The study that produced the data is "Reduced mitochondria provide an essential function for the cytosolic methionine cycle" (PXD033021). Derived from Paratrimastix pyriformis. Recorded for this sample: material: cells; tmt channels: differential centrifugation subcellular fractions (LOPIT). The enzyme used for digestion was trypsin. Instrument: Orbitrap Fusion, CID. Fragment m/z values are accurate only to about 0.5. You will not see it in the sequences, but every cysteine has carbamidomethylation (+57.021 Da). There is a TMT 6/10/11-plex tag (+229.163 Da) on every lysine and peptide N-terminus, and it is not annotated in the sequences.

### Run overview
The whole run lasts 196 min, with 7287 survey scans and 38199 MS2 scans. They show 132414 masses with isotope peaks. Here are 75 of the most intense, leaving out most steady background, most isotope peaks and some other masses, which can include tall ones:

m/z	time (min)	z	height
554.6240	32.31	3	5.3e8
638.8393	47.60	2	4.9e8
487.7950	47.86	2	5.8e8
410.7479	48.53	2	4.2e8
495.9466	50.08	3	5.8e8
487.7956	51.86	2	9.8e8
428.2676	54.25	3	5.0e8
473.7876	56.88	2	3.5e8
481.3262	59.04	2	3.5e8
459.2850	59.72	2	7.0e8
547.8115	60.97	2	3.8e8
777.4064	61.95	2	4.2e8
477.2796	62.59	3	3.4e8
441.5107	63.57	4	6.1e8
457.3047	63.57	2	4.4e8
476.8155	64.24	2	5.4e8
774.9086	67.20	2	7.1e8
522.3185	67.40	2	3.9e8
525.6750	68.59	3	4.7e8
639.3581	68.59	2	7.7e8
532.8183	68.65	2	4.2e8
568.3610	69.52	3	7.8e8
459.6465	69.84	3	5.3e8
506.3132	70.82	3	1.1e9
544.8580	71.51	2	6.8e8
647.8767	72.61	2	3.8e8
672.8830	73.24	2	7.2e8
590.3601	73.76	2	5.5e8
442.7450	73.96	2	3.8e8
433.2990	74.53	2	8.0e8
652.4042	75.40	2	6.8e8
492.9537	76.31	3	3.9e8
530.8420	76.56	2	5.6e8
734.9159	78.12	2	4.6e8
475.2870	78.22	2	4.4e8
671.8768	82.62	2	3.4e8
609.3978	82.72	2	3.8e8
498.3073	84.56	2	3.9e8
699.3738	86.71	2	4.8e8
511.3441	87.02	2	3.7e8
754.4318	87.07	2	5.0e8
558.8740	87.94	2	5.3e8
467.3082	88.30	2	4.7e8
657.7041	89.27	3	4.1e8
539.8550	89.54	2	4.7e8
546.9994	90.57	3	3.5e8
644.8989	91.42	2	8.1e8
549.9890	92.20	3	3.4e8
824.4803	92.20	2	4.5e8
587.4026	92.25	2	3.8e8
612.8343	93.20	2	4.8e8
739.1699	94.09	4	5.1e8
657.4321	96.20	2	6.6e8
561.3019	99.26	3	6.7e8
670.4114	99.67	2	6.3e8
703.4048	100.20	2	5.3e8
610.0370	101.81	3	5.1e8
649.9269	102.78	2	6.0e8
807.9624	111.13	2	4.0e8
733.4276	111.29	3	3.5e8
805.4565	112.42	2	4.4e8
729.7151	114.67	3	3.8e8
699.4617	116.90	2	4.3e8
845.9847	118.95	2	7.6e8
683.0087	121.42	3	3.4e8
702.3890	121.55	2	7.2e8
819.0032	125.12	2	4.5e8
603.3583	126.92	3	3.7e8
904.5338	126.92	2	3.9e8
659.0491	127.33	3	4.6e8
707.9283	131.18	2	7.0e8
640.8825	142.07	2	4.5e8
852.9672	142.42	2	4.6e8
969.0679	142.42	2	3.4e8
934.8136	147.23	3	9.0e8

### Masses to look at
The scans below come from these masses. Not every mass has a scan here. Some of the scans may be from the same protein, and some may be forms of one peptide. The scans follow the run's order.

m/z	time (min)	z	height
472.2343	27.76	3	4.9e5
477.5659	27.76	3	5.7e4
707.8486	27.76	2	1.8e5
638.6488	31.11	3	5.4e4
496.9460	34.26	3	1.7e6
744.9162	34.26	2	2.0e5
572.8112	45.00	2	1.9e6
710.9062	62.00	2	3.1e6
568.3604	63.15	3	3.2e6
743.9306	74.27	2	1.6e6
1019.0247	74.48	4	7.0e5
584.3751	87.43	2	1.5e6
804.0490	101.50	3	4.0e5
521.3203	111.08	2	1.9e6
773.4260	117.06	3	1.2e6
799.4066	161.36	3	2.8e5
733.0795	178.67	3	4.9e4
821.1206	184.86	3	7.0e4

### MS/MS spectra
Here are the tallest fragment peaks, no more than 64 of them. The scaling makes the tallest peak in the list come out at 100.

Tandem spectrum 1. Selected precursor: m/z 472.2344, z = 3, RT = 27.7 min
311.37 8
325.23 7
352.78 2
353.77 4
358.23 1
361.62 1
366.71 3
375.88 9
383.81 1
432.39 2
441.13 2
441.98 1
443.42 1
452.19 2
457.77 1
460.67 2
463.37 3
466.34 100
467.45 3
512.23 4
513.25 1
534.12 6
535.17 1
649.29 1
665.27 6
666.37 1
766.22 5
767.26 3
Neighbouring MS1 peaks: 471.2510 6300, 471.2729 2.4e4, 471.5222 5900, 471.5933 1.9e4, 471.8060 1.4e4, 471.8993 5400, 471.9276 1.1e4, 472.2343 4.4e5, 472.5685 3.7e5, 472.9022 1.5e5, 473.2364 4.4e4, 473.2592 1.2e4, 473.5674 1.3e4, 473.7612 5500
Shortlist:
1. QPGHTMAQCR (99%)
Peak assignments:
311.37 8 ?
325.23 7 ?
352.78 2 ?
353.77 4 ?
358.23 1 ?
361.62 1 ?
366.71 3 b5-H2O++
375.88 9 b5++
383.81 1 ?
432.39 2 ?
441.13 2 ?
441.98 1 ?
443.42 1 ?
452.19 2 y7++
457.77 1 ?
460.67 2 ?
463.37 3 ?
466.34 100 precursor-H2O+++
467.45 3 ?
512.23 4 b3
513.25 1 b3 M+1
534.12 6 y4
535.17 1 y4 M+1
649.29 1 ?
665.27 6 y5
666.37 1 y5 M+1
766.22 5 y6
767.26 3 y6 M+1

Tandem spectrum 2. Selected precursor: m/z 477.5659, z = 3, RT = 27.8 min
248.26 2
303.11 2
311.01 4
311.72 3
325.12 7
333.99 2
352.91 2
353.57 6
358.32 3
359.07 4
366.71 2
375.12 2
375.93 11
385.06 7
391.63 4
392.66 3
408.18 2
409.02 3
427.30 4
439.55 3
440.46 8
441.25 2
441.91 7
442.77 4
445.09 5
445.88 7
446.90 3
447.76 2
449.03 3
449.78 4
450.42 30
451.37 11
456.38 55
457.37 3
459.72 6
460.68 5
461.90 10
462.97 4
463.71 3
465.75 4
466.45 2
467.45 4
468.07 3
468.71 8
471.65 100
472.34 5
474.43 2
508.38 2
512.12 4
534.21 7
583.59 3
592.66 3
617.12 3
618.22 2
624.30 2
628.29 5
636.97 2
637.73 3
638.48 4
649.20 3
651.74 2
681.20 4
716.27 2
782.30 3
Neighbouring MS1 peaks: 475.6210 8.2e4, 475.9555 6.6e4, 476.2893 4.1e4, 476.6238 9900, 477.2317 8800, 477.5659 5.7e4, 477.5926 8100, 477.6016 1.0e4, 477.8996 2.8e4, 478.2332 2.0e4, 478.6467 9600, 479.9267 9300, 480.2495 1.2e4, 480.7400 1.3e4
Relative to scan 1, this peptide measures about 15.99 Da heavier. The peaks in common include scan 1's b5++ and y4. Moved by the same mass: scan 1's y5 to 681.20, y6 to 782.30.
Shortlist:
1. QPGHTM[Oxidation]AQCR (99%)
Peak assignments:
248.26 2 ?
303.11 2 ?
311.01 4 ?
311.72 3 ?
325.12 7 ?
333.99 2 ?
352.91 2 ?
353.57 6 ?
358.32 3 ?
359.07 4 ?
366.71 2 ?
375.12 2 ?
375.93 11 b5++
385.06 7 ?
391.63 4 ?
392.66 3 ?
408.18 2 ?
409.02 3 ?
427.30 4 ?
439.55 3 ?
440.46 8 b6-H2O++
441.25 2 ?
441.91 7 ?
442.77 4 ?
445.09 5 ?
445.88 7 ?
446.90 3 ?
447.76 2 ?
449.03 3 ?
449.78 4 ?
450.42 30 ?
451.37 11 ?
456.38 55 ?
457.37 3 ?
459.72 6 ?
460.68 5 ?
461.90 10 ?
462.97 4 ?
463.71 3 ?
465.75 4 ?
466.45 2 ?
467.45 4 ?
468.07 3 ?
468.71 8 ?
471.65 100 precursor-H2O+++
472.34 5 ?
474.43 2 ?
508.38 2 ?
512.12 4 ?
534.21 7 y4
583.59 3 ?
592.66 3 ?
617.12 3 ?
618.22 2 ?
624.30 2 ?
628.29 5 ?
636.97 2 ?
637.73 3 ?
638.48 4 ?
649.20 3 ?
651.74 2 ?
681.20 4 y5
716.27 2 ?
782.30 3 y6

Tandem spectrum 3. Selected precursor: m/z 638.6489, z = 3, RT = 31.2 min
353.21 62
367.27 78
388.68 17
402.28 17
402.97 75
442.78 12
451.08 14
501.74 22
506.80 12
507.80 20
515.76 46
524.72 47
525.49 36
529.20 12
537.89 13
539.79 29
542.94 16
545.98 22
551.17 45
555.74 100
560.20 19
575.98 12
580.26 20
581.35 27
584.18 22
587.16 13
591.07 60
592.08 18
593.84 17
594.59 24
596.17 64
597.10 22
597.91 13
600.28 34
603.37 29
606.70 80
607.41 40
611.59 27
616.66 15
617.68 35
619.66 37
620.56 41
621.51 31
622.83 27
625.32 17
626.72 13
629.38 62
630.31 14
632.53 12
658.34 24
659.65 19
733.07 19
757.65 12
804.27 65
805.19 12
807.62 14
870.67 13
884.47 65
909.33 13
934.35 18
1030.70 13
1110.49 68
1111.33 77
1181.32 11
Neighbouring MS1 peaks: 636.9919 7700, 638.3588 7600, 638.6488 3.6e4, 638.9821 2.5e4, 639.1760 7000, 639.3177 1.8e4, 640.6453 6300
Shortlist:
1. HSAAHAPEPEGPEAER (99%)
Peak assignments:
353.21 62 ?
367.27 78 b1
388.68 17 ?
402.28 17 ?
402.97 75 b6++
442.78 12 y8++
451.08 14 ?
501.74 22 ?
506.80 12 ?
507.80 20 ?
515.76 46 b8++
524.72 47 ?
525.49 36 ?
529.20 12 ?
537.89 13 b14+++
539.79 29 ?
542.94 16 ?
545.98 22 ?
551.17 45 ?
555.74 100 y10++
560.20 19 ?
575.98 12 ?
580.26 20 ?
581.35 27 ?
584.18 22 y5-NH3
587.16 13 ?
591.07 60 y11++
592.08 18 ?
593.84 17 ?
594.59 24 ?
596.17 64 b4
597.10 22 b4 M+1
597.91 13 ?
600.28 34 ?
603.37 29 ?
606.70 80 ?
607.41 40 ?
611.59 27 ?
616.66 15 ?
617.68 35 ?
619.66 37 ?
620.56 41 ?
621.51 31 ?
622.83 27 ?
625.32 17 ?
626.72 13 ?
629.38 62 ?
630.31 14 ?
632.53 12 ?
658.34 24 y6
659.65 19 ?
733.07 19 ?
757.65 12 ?
804.27 65 b6
805.19 12 b6 M+1
807.62 14 ?
870.67 13 b15++
884.47 65 y8
909.33 13 ?
934.35 18 ?
1030.70 13 b8
1110.49 68 y10
1111.33 77 ?
1181.32 11 ?

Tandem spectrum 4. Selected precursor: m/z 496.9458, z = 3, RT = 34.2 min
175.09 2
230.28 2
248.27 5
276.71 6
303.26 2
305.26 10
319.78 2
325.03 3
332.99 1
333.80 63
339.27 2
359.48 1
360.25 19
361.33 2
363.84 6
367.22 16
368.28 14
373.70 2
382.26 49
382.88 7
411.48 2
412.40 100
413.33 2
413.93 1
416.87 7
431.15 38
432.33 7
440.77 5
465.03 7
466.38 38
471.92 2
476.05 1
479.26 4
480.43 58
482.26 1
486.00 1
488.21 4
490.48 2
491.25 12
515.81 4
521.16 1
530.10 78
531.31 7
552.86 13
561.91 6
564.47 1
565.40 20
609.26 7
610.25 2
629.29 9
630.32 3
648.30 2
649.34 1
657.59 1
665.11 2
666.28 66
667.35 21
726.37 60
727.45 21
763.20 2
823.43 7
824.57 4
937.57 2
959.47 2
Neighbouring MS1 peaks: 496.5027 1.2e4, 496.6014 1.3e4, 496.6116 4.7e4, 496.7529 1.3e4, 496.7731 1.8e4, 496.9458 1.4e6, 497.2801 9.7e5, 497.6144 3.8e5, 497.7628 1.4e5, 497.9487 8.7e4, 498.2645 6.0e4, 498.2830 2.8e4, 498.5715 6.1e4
Shortlist:
1. HQGGGPPVVAGQR (99%)
Peak assignments:
175.09 2 ?
230.28 2 ?
248.27 5 b2++
276.71 6 b3++
303.26 2 ?
305.26 10 b4++
319.78 2 ?
325.03 3 ?
332.99 1 ?
333.80 63 b5++
339.27 2 ?
359.48 1 ?
360.25 19 y3
361.33 2 y3 M+1
363.84 6 y7++
367.22 16 b1
368.28 14 ?
373.70 2 ?
382.26 49 b6++
382.88 7 ?
411.48 2 ?
412.40 100 y8++
413.33 2 ?
413.93 1 ?
416.87 7 ?
431.15 38 y4
432.33 7 y4 M+1
440.77 5 y9++
465.03 7 ?
466.38 38 ?
471.92 2 ?
476.05 1 ?
479.26 4 ?
480.43 58 b8++
482.26 1 ?
486.00 1 ?
488.21 4 ?
490.48 2 ?
491.25 12 precursor-H2O+++
515.81 4 ?
521.16 1 ?
530.10 78 b9++ or y5
531.31 7 ?
552.86 13 y12-H2O++
561.91 6 y12++
564.47 1 ?
565.40 20 b10++
609.26 7 b4
610.25 2 b4 M+1
629.29 9 y6
630.32 3 y6 M+1
648.30 2 ?
649.34 1 ?
657.59 1 ?
665.11 2 ?
666.28 66 b5
667.35 21 b5 M+1
726.37 60 y7
727.45 21 y7 M+1
763.20 2 ?
823.43 7 y8
824.57 4 y8 M+1
937.57 2 ?
959.47 2 b8

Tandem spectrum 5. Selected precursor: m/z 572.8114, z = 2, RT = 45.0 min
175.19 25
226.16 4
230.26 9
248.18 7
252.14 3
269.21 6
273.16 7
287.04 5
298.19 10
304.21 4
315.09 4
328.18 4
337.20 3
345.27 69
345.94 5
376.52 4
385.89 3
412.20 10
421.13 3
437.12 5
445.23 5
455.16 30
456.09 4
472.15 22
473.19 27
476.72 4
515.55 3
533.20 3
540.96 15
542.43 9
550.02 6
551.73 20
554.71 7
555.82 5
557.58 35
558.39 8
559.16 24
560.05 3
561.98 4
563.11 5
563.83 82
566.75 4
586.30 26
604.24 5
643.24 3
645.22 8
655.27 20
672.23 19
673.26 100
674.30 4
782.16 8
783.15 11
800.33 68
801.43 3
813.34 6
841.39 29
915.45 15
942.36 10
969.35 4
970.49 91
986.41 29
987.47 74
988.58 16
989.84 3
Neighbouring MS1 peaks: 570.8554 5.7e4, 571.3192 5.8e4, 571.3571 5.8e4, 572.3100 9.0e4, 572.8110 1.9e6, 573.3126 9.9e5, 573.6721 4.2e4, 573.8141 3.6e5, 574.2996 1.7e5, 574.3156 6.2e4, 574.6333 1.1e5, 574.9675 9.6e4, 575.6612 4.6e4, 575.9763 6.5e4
Shortlist:
1. DQLSPAER (99%)
Peak assignments:
175.19 25 y1
226.16 4 ?
230.26 9 ?
248.18 7 ?
252.14 3 ?
269.21 6 ?
273.16 7 ?
287.04 5 y2-NH3
298.19 10 ?
304.21 4 y2
315.09 4 ?
328.18 4 ?
337.20 3 ?
345.27 69 b1
345.94 5 ?
376.52 4 ?
385.89 3 ?
412.20 10 ?
421.13 3 ?
437.12 5 ?
445.23 5 a2
455.16 30 b2-H2O or y4-NH3
456.09 4 ?
472.15 22 y4
473.19 27 b2
476.72 4 ?
515.55 3 ?
533.20 3 ?
540.96 15 ?
542.43 9 ?
550.02 6 ?
551.73 20 ?
554.71 7 ?
555.82 5 ?
557.58 35 ?
558.39 8 ?
559.16 24 y5
560.05 3 y5 M+1
561.98 4 ?
563.11 5 ?
563.83 82 precursor-H2O++
566.75 4 ?
586.30 26 b3
604.24 5 ?
643.24 3 ?
645.22 8 ?
655.27 20 b4-H2O or y6-NH3
672.23 19 y6
673.26 100 b4
674.30 4 b4 M+1
782.16 8 ?
783.15 11 ?
800.33 68 y7
801.43 3 y7 M+1
813.34 6 ?
841.39 29 b6
915.45 15 ?
942.36 10 a7
969.35 4 ?
970.49 91 b7
986.41 29 ?
987.47 74 ?
988.58 16 ?
989.84 3 ?

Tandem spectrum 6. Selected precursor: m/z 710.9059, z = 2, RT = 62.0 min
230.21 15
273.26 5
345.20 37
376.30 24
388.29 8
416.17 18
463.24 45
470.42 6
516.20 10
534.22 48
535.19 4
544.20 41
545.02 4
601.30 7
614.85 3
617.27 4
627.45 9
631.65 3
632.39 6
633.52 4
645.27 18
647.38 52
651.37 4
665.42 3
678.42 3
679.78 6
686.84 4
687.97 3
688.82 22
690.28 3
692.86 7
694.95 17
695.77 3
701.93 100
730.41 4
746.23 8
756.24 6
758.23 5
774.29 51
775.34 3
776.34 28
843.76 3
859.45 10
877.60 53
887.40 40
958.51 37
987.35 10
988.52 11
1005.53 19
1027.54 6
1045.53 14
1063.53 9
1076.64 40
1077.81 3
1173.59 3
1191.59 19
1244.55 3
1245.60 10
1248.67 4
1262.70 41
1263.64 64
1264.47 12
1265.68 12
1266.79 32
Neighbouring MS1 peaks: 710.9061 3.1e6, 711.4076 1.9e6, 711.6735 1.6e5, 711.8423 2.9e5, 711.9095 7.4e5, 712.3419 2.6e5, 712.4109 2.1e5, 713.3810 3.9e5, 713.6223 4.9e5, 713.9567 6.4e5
Shortlist:
1. DAQTELASK (99%)
Peak assignments:
230.21 15 ?
273.26 5 ?
345.20 37 b1
376.30 24 y1
388.29 8 a2
416.17 18 b2
463.24 45 y2
470.42 6 ?
516.20 10 a3
534.22 48 y3
535.19 4 y3 M+1
544.20 41 b3
545.02 4 b3 M+1
601.30 7 ?
614.85 3 ?
617.27 4 a4
627.45 9 ?
631.65 3 ?
632.39 6 ?
633.52 4 ?
645.27 18 b4
647.38 52 y4
651.37 4 ?
665.42 3 ?
678.42 3 ?
679.78 6 ?
686.84 4 ?
687.97 3 ?
688.82 22 ?
690.28 3 ?
692.86 7 ?
694.95 17 ?
695.77 3 ?
701.93 100 precursor-H2O++
730.41 4 ?
746.23 8 ?
756.24 6 b5-H2O
758.23 5 ?
774.29 51 b5
775.34 3 b5 M+1
776.34 28 y5
843.76 3 ?
859.45 10 y6-H2O or a6
877.60 53 y6
887.40 40 b6
958.51 37 b7
987.35 10 ?
988.52 11 y7-NH3
1005.53 19 y7
1027.54 6 b8-H2O
1045.53 14 b8
1063.53 9 ?
1076.64 40 y8
1077.81 3 y8 M+1
1173.59 3 ?
1191.59 19 ?
1244.55 3 ?
1245.60 10 ?
1248.67 4 ?
1262.70 41 ?
1263.64 64 ?
1264.47 12 ?
1265.68 12 ?
1266.79 32 ?

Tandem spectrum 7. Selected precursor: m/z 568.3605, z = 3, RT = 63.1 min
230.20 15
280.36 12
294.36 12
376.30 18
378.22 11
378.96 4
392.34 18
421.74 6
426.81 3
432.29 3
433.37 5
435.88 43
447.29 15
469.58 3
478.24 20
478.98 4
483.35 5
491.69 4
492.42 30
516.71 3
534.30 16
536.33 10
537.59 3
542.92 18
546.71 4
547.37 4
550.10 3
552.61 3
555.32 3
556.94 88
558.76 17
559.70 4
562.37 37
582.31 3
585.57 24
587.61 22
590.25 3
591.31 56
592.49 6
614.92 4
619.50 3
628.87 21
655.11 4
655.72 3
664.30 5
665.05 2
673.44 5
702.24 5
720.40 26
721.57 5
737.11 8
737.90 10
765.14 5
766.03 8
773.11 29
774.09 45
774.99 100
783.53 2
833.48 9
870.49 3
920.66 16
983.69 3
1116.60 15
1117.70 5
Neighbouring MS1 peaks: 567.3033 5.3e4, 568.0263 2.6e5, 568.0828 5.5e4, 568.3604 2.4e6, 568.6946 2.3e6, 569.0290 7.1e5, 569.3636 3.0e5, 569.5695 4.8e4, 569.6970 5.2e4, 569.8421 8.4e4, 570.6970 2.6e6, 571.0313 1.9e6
Shortlist:
1. KPVSLEGSAK (99%)
Peak assignments:
230.20 15 ?
280.36 12 ?
294.36 12 b1++
376.30 18 y1
378.22 11 ?
378.96 4 ?
392.34 18 b3++
421.74 6 ?
426.81 3 ?
432.29 3 ?
433.37 5 ?
435.88 43 b4++
447.29 15 y2
469.58 3 ?
478.24 20 ?
478.98 4 ?
483.35 5 b5-H2O++
491.69 4 ?
492.42 30 b5++
516.71 3 ?
534.30 16 y3
536.33 10 ?
537.59 3 ?
542.92 18 ?
546.71 4 ?
547.37 4 ?
550.10 3 ?
552.61 3 ?
555.32 3 ?
556.94 88 b6++
558.76 17 y9++
559.70 4 ?
562.37 37 precursor-H2O+++
582.31 3 ?
585.57 24 b7++
587.61 22 ?
590.25 3 ?
591.31 56 y4
592.49 6 y4 M+1
614.92 4 ?
619.50 3 ?
628.87 21 b8++
655.11 4 ?
655.72 3 ?
664.30 5 b9++
665.05 2 ?
673.44 5 ?
702.24 5 ?
720.40 26 y5
721.57 5 y5 M+1
737.11 8 ?
737.90 10 ?
765.14 5 ?
766.03 8 ?
773.11 29 ?
774.09 45 ?
774.99 100 ?
783.53 2 b3
833.48 9 y6
870.49 3 b4
920.66 16 y7
983.69 3 b5
1116.60 15 y9
1117.70 5 y9 M+1

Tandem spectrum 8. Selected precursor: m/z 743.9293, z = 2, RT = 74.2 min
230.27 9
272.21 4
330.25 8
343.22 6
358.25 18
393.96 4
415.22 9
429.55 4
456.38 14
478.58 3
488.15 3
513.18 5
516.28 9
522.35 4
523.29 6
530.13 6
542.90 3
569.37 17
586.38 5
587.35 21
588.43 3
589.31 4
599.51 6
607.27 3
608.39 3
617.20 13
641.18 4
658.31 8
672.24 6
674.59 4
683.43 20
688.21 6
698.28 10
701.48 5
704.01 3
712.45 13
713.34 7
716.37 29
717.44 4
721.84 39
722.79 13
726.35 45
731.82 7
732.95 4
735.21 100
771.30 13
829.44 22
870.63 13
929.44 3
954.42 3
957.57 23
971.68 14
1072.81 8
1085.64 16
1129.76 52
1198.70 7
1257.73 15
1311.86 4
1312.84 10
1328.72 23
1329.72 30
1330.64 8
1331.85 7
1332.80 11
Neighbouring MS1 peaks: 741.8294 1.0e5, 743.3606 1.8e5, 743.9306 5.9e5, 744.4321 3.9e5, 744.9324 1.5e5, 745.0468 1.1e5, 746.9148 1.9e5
Shortlist:
1. QGTTVLQQLNR (99%)
Peak assignments:
230.27 9 ?
272.21 4 y2-NH3
330.25 8 a1
343.22 6 ?
358.25 18 b1
393.96 4 ?
415.22 9 b2
429.55 4 ?
456.38 14 ?
478.58 3 ?
488.15 3 ?
513.18 5 y4-NH3
516.28 9 b3
522.35 4 ?
523.29 6 ?
530.13 6 y4
542.90 3 ?
569.37 17 ?
586.38 5 ?
587.35 21 ?
588.43 3 ?
589.31 4 a4
599.51 6 b4-H2O
607.27 3 ?
608.39 3 ?
617.20 13 b4
641.18 4 ?
658.31 8 y5
672.24 6 ?
674.59 4 ?
683.43 20 ?
688.21 6 ?
698.28 10 b5-H2O
701.48 5 ?
704.01 3 ?
712.45 13 ?
713.34 7 ?
716.37 29 b5
717.44 4 b5 M+1
721.84 39 ?
722.79 13 ?
726.35 45 ?
731.82 7 ?
732.95 4 ?
735.21 100 precursor-H2O++
771.30 13 y6
829.44 22 b6
870.63 13 y7
929.44 3 ?
954.42 3 y8-NH3
957.57 23 b7
971.68 14 y8
1072.81 8 y9
1085.64 16 b8
1129.76 52 y10
1198.70 7 b9
1257.73 15 ?
1311.86 4 ?
1312.84 10 b10
1328.72 23 ?
1329.72 30 ?
1330.64 8 ?
1331.85 7 ?
1332.80 11 ?

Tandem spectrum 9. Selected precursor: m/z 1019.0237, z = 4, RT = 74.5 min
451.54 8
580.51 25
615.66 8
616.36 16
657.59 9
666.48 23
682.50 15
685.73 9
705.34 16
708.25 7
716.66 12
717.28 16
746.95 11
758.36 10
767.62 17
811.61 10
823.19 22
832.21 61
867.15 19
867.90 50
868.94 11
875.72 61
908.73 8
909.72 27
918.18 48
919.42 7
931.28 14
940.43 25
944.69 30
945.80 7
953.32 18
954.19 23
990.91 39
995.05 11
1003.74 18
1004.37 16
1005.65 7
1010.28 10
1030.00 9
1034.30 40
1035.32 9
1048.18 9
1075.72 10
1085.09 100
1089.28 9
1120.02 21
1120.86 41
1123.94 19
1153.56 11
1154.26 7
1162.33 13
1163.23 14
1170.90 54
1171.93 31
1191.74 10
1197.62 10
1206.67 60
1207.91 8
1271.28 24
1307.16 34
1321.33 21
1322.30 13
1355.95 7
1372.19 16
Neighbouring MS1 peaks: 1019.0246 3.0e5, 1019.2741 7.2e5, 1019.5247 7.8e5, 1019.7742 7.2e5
Shortlist:
1. KEGEGAEATTTEATATSTEGAEEGKEDVTEK (99%)
Peak assignments:
451.54 8 ?
580.51 25 b7++
615.66 8 b8++
616.36 16 ?
657.59 9 ?
666.48 23 b9++
682.50 15 y8++
685.73 9 ?
705.34 16 y4
708.25 7 ?
716.66 12 ?
717.28 16 ?
746.95 11 ?
758.36 10 ?
767.62 17 b11++
811.61 10 y10++
823.19 22 ?
832.21 61 b12++
867.15 19 ?
867.90 50 b13++
868.94 11 ?
875.72 61 y12++
908.73 8 ?
909.72 27 ?
918.18 48 b14++
919.42 7 ?
931.28 14 ?
940.43 25 ?
944.69 30 b15-H2O++
945.80 7 ?
953.32 18 ?
954.19 23 ?
990.91 39 y14++
995.05 11 b16-H2O++
1003.74 18 ?
1004.37 16 b16++
1005.65 7 ?
1010.28 10 ?
1030.00 9 ?
1034.30 40 y15++
1035.32 9 ?
1048.18 9 ?
1075.72 10 ?
1085.09 100 ?
1089.28 9 b18-H2O++
1120.02 21 y17++ or y29+++
1120.86 41 ?
1123.94 19 ?
1153.56 11 b19-H2O++
1154.26 7 ?
1162.33 13 ?
1163.23 14 ?
1170.90 54 y18++
1171.93 31 ?
1191.74 10 ?
1197.62 10 ?
1206.67 60 ?
1207.91 8 ?
1271.28 24 ?
1307.16 34 ?
1321.33 21 y21++
1322.30 13 ?
1355.95 7 b23++
1372.19 16 ?

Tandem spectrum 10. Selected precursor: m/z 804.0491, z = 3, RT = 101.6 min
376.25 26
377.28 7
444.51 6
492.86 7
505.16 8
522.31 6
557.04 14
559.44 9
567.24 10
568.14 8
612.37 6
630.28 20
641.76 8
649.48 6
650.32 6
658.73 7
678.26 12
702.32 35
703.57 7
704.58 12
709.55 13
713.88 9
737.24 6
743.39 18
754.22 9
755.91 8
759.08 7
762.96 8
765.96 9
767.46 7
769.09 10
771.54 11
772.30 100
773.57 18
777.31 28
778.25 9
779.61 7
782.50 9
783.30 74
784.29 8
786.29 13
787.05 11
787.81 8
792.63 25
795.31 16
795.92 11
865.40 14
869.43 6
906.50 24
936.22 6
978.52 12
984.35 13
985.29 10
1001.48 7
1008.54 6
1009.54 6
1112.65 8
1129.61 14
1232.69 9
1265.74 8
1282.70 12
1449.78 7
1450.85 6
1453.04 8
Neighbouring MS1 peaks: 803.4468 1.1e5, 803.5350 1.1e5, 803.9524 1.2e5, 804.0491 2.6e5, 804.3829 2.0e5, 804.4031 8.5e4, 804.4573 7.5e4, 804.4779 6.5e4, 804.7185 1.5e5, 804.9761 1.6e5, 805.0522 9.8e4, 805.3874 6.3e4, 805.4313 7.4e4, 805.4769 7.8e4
Shortlist:
1. DGYLVTESGFGADCGM[Oxidation]EK (99%)
Peak assignments:
376.25 26 y1
377.28 7 y1 M+1
444.51 6 ?
492.86 7 y6++
505.16 8 y2
522.31 6 ?
557.04 14 ?
559.44 9 ?
567.24 10 b9-H2O++
568.14 8 ?
612.37 6 ?
630.28 20 y9++
641.76 8 ?
649.48 6 ?
650.32 6 ?
658.73 7 y10++
678.26 12 b4
702.32 35 y11++
703.57 7 ?
704.58 12 ?
709.55 13 ?
713.88 9 b12++
737.24 6 ?
743.39 18 ?
754.22 9 ?
755.91 8 ?
759.08 7 ?
762.96 8 ?
765.96 9 ?
767.46 7 ?
769.09 10 ?
771.54 11 b13++
772.30 100 ?
773.57 18 ?
777.31 28 b5
778.25 9 b5 M+1
779.61 7 ?
782.50 9 ?
783.30 74 ?
784.29 8 ?
786.29 13 ?
787.05 11 ?
787.81 8 ?
792.63 25 ?
795.31 16 ?
795.92 11 ?
865.40 14 ?
869.43 6 y5
906.50 24 ?
936.22 6 ?
978.52 12 ?
984.35 13 y6
985.29 10 ?
1001.48 7 ?
1008.54 6 ?
1009.54 6 ?
1112.65 8 ?
1129.61 14 ?
1232.69 9 ?
1265.74 8 ?
1282.70 12 ?
1449.78 7 ?
1450.85 6 ?
1453.04 8 ?

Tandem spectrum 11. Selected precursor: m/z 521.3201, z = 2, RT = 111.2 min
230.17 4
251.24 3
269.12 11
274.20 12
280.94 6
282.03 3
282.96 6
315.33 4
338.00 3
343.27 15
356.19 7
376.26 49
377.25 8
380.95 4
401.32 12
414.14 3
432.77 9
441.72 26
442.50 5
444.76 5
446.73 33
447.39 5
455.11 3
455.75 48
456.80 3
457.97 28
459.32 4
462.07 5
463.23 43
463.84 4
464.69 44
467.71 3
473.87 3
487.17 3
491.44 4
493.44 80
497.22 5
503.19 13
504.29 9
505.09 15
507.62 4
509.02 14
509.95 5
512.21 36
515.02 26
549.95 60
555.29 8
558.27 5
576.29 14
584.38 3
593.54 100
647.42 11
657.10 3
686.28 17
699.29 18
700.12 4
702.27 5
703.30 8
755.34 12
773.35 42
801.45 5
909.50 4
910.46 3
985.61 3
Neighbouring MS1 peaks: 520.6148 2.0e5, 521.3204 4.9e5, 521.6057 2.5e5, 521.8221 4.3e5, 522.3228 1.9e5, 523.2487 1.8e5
Shortlist: unidentified

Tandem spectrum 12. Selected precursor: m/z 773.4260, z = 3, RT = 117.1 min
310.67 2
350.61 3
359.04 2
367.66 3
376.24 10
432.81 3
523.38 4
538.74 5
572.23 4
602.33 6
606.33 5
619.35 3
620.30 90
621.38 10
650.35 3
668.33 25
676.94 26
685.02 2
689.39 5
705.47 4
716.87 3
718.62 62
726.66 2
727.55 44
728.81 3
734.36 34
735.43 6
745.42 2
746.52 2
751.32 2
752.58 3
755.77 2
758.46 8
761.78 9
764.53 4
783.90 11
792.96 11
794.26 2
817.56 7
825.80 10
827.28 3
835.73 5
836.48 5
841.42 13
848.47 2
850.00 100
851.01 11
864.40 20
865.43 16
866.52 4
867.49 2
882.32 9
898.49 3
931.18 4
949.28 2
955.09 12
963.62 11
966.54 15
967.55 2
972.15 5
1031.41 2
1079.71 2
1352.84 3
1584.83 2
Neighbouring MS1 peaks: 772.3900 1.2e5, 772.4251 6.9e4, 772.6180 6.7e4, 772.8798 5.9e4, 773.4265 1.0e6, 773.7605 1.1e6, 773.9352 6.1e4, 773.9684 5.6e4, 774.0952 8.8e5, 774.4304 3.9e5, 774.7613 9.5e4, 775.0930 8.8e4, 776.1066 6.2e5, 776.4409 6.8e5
Shortlist:
1. THTVPVPDYITMNPFK (99%)
Peak assignments:
310.67 2 y3++
350.61 3 ?
359.04 2 ?
367.66 3 y4++
376.24 10 y1
432.81 3 b6++
523.38 4 y2
538.74 5 b8++
572.23 4 ?
602.33 6 y3-H2O
606.33 5 ?
619.35 3 ?
620.30 90 y3
621.38 10 y3 M+1
650.35 3 b4-H2O
668.33 25 b4
676.94 26 b10++
685.02 2 ?
689.39 5 ?
705.47 4 ?
716.87 3 ?
718.62 62 b11-H2O++
726.66 2 ?
727.55 44 b11++
728.81 3 ?
734.36 34 y4
735.43 6 y4 M+1
745.42 2 ?
746.52 2 ?
751.32 2 ?
752.58 3 ?
755.77 2 ?
758.46 8 ?
761.78 9 ?
764.53 4 ?
783.90 11 b12-H2O++
792.96 11 b12++
794.26 2 ?
817.56 7 ?
825.80 10 y12++
827.28 3 ?
835.73 5 ?
836.48 5 a6
841.42 13 b13-NH3++ or b13-H2O++
848.47 2 ?
850.00 100 b13++
851.01 11 ?
864.40 20 b6
865.43 16 y5
866.52 4 ?
867.49 2 ?
882.32 9 ?
898.49 3 b14++
931.18 4 ?
949.28 2 ?
955.09 12 ?
963.62 11 ?
966.54 15 y6
967.55 2 y6 M+1
972.15 5 b15++
1031.41 2 ?
1079.71 2 ?
1352.84 3 ?
1584.83 2 b12

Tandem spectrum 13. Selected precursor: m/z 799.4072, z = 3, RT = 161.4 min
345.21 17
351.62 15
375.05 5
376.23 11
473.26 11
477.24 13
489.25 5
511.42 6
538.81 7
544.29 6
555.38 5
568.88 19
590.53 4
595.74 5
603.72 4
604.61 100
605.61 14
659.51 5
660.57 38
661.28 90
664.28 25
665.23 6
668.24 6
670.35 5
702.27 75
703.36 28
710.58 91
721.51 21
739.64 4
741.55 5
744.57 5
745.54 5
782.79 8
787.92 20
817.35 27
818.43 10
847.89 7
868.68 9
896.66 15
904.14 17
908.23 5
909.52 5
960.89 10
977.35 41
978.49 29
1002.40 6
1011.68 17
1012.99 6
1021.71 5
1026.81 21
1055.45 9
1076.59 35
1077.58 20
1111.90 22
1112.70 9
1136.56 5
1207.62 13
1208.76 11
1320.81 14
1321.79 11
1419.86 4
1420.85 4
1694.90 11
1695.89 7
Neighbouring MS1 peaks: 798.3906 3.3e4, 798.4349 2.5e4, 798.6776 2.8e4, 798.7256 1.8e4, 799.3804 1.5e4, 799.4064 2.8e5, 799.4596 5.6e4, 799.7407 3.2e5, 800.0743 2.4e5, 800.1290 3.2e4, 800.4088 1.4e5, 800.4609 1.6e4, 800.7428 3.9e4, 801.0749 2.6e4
Shortlist:
1. MMTAPFLDAIVCDPPYGIR (99%)
Peak assignments:
345.21 17 y3
351.62 15 y6++
375.05 5 ?
376.23 11 ?
473.26 11 ?
477.24 13 ?
489.25 5 y8++
511.42 6 ?
538.81 7 y9++
544.29 6 ?
555.38 5 ?
568.88 19 b8++
590.53 4 ?
595.74 5 ?
603.72 4 ?
604.61 100 b9++
605.61 14 ?
659.51 5 ?
660.57 38 ?
661.28 90 b10++
664.28 25 b4
665.23 6 b4 M+1
668.24 6 ?
670.35 5 ?
702.27 75 y6
703.36 28 y6 M+1
710.58 91 b11++
721.51 21 ?
739.64 4 ?
741.55 5 ?
744.57 5 ?
745.54 5 ?
782.79 8 ?
787.92 20 ?
817.35 27 y7
818.43 10 ?
847.89 7 b13++
868.68 9 ?
896.66 15 b14++
904.14 17 ?
908.23 5 b6
909.52 5 ?
960.89 10 ?
977.35 41 y8
978.49 29 y8 M+1
1002.40 6 ?
1011.68 17 ?
1012.99 6 ?
1021.71 5 b7
1026.81 21 b16++
1055.45 9 b17++
1076.59 35 y9
1077.58 20 y9 M+1
1111.90 22 b18++
1112.70 9 ?
1136.56 5 b8
1207.62 13 b9
1208.76 11 b9 M+1
1320.81 14 b10
1321.79 11 b10 M+1
1419.86 4 b11
1420.85 4 b11 M+1
1694.90 11 b13
1695.89 7 b13 M+1

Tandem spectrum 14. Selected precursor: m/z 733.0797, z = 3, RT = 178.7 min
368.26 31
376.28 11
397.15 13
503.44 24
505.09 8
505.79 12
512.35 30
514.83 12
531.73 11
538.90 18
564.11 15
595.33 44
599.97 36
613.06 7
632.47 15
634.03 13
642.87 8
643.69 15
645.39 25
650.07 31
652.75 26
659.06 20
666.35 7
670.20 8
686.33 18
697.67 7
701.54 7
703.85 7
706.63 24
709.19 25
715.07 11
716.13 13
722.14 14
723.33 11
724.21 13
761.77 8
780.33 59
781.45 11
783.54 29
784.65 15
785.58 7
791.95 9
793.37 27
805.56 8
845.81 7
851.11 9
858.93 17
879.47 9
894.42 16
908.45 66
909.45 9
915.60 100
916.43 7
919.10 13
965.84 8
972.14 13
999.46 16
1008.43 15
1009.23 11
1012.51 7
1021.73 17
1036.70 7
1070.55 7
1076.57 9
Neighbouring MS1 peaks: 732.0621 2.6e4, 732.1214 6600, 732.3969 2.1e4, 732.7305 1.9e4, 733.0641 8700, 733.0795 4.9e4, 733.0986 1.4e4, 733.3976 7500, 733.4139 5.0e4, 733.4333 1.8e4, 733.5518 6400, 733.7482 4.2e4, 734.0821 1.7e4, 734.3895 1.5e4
Shortlist:
1. VFAFVDPALDLGQNILVH (90%)
Peak assignments:
368.26 31 y3
376.28 11 ?
397.15 13 ?
503.44 24 ?
505.09 8 ?
505.79 12 ?
512.35 30 ?
514.83 12 ?
531.73 11 ?
538.90 18 ?
564.11 15 ?
595.33 44 y5
599.97 36 ?
613.06 7 ?
632.47 15 ?
634.03 13 ?
642.87 8 ?
643.69 15 ?
645.39 25 y12++
650.07 31 ?
652.75 26 b10++
659.06 20 ?
666.35 7 a4
670.20 8 ?
686.33 18 ?
697.67 7 ?
701.54 7 ?
703.85 7 ?
706.63 24 ?
709.19 25 ?
715.07 11 ?
716.13 13 ?
722.14 14 ?
723.33 11 y6
724.21 13 ?
761.77 8 ?
780.33 59 y7
781.45 11 y7 M+1
783.54 29 ?
784.65 15 ?
785.58 7 ?
791.95 9 ?
793.37 27 b5
805.56 8 ?
845.81 7 ?
851.11 9 ?
858.93 17 b14++
879.47 9 ?
894.42 16 ?
908.45 66 b6
909.45 9 b6 M+1
915.60 100 b15++
916.43 7 ?
919.10 13 ?
965.84 8 ?
972.14 13 b16++
999.46 16 ?
1008.43 15 y9
1009.23 11 y9 M+1
1012.51 7 b17-H2O++
1021.73 17 b17++
1036.70 7 ?
1070.55 7 ?
1076.57 9 b8

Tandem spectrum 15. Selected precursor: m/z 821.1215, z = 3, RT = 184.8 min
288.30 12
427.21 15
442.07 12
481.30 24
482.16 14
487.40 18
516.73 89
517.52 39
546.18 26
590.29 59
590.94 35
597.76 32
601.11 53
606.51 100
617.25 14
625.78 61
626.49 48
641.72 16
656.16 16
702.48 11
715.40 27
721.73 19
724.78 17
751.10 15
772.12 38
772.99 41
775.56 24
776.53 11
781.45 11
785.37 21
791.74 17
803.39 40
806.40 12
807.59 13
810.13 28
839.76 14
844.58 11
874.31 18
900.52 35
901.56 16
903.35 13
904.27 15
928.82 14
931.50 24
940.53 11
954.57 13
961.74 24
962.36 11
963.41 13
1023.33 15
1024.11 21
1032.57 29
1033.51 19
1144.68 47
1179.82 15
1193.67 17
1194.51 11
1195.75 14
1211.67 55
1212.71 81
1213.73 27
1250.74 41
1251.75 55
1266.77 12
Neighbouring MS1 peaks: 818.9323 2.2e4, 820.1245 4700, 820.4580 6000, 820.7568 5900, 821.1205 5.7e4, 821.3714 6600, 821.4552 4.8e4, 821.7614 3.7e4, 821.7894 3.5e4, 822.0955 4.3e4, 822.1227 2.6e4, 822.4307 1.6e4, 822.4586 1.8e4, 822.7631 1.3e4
Shortlist:
1. AFIDVWAFAPTLDALNAQLR (99%)
Peak assignments:
288.30 12 y2
427.21 15 ?
442.07 12 ?
481.30 24 ?
482.16 14 ?
487.40 18 y4
516.73 89 ?
517.52 39 ?
546.18 26 ?
590.29 59 ?
590.94 35 ?
597.76 32 ?
601.11 53 ?
606.51 100 y11++
617.25 14 ?
625.78 61 ?
626.49 48 ?
641.72 16 y12++
656.16 16 ?
702.48 11 ?
715.40 27 y13++
721.73 19 ?
724.78 17 ?
751.10 15 y14++
772.12 38 ?
772.99 41 ?
775.56 24 b5
776.53 11 b5 M+1
781.45 11 b12++
785.37 21 y7
791.74 17 ?
803.39 40 ?
806.40 12 ?
807.59 13 ?
810.13 28 ?
839.76 14 ?
844.58 11 ?
874.31 18 ?
900.52 35 y8
901.56 16 y8 M+1
903.35 13 ?
904.27 15 ?
928.82 14 ?
931.50 24 b15++
940.53 11 ?
954.57 13 ?
961.74 24 ?
962.36 11 ?
963.41 13 ?
1023.33 15 ?
1024.11 21 ?
1032.57 29 b7
1033.51 19 b7 M+1
1144.68 47 ?
1179.82 15 ?
1193.67 17 y11-H2O
1194.51 11 y11-H2O M+1
1195.75 14 ?
1211.67 55 y11
1212.71 81 ?
1213.73 27 ?
1250.74 41 b9
1251.75 55 ?
1266.77 12 ?

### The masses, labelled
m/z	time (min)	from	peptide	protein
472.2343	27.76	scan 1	QPGHTMAQCR	protein-tyrosine-phosphatase (A0ABQ8UQ43)
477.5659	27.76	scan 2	QPGHTM[Oxidation]AQCR	protein-tyrosine-phosphatase (A0ABQ8UQ43)
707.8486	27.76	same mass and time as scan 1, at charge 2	QPGHTMAQCR	protein-tyrosine-phosphatase (A0ABQ8UQ43)
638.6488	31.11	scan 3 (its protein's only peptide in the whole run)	HSAAHAPEPEGPEAER	Dynein regulatory complex subunit 2 (A0ABQ8UK17) (rests on one peptide)
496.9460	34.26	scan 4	HQGGGPPVVAGQR	formate--tetrahydrofolate ligase (A0ABQ8ULD5)
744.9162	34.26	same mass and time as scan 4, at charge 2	HQGGGPPVVAGQR	formate--tetrahydrofolate ligase (A0ABQ8ULD5)
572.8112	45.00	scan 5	DQLSPAER	formate--tetrahydrofolate ligase (A0ABQ8ULD5)
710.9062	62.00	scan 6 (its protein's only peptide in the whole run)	DAQTELASK	Uncharacterized protein (A0ABQ8UG67) (rests on one peptide)
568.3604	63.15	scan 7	KPVSLEGSAK	protein-tyrosine-phosphatase (A0ABQ8UQ43)
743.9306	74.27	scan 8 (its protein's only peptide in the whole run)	QGTTVLQQLNR	Charged multivesicular body protein 6 (A0ABQ8UKF6) (rests on one peptide)
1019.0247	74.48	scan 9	KEGEGAEATTTEATATSTEGAEEGKEDVTEK	protein-tyrosine-phosphatase (A0ABQ8UQ43)
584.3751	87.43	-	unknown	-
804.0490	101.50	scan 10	DGYLVTESGFGADCGM[Oxidation]EK	formate--tetrahydrofolate ligase (A0ABQ8ULD5)
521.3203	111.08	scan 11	unknown	-
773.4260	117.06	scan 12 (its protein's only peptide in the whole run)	THTVPVPDYITMNPFK	NAD-dependent protein deacetylase Sirt2 (A0ABQ8UQV6) (rests on one peptide)
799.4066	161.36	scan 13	MMTAPFLDAIVCDPPYGIR	tRNA (guanine(10)-N(2))-methyltransferase (A0ABQ8UIU2)
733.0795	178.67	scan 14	VFAFVDPALDLGQNILVH	protein-tyrosine-phosphatase (A0ABQ8UQ43)
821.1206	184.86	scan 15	AFIDVWAFAPTLDALNAQLR	tRNA (guanine(10)-N(2))-methyltransferase (A0ABQ8UIU2)

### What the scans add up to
- Scans 1, 2, 7, 9 and 14: 4 peptides of protein-tyrosine-phosphatase (PAPYR_2310, A0ABQ8UQ43). These scans cover residues 67-84, 276-306, 357-366 and 376-385 of its 515 residues.
- Scans 4, 5 and 10: 3 peptides of formate--tetrahydrofolate ligase (PAPYR_5119, A0ABQ8ULD5). These scans cover residues 203-210, 411-428 and 455-467 of its 684 residues.
- Scans 13 and 15: 2 peptides of tRNA (guanine(10)-N(2))-methyltransferase (PAPYR_4948, A0ABQ8UIU2). These scans cover residues 67-86 and 293-311 of its 590 residues.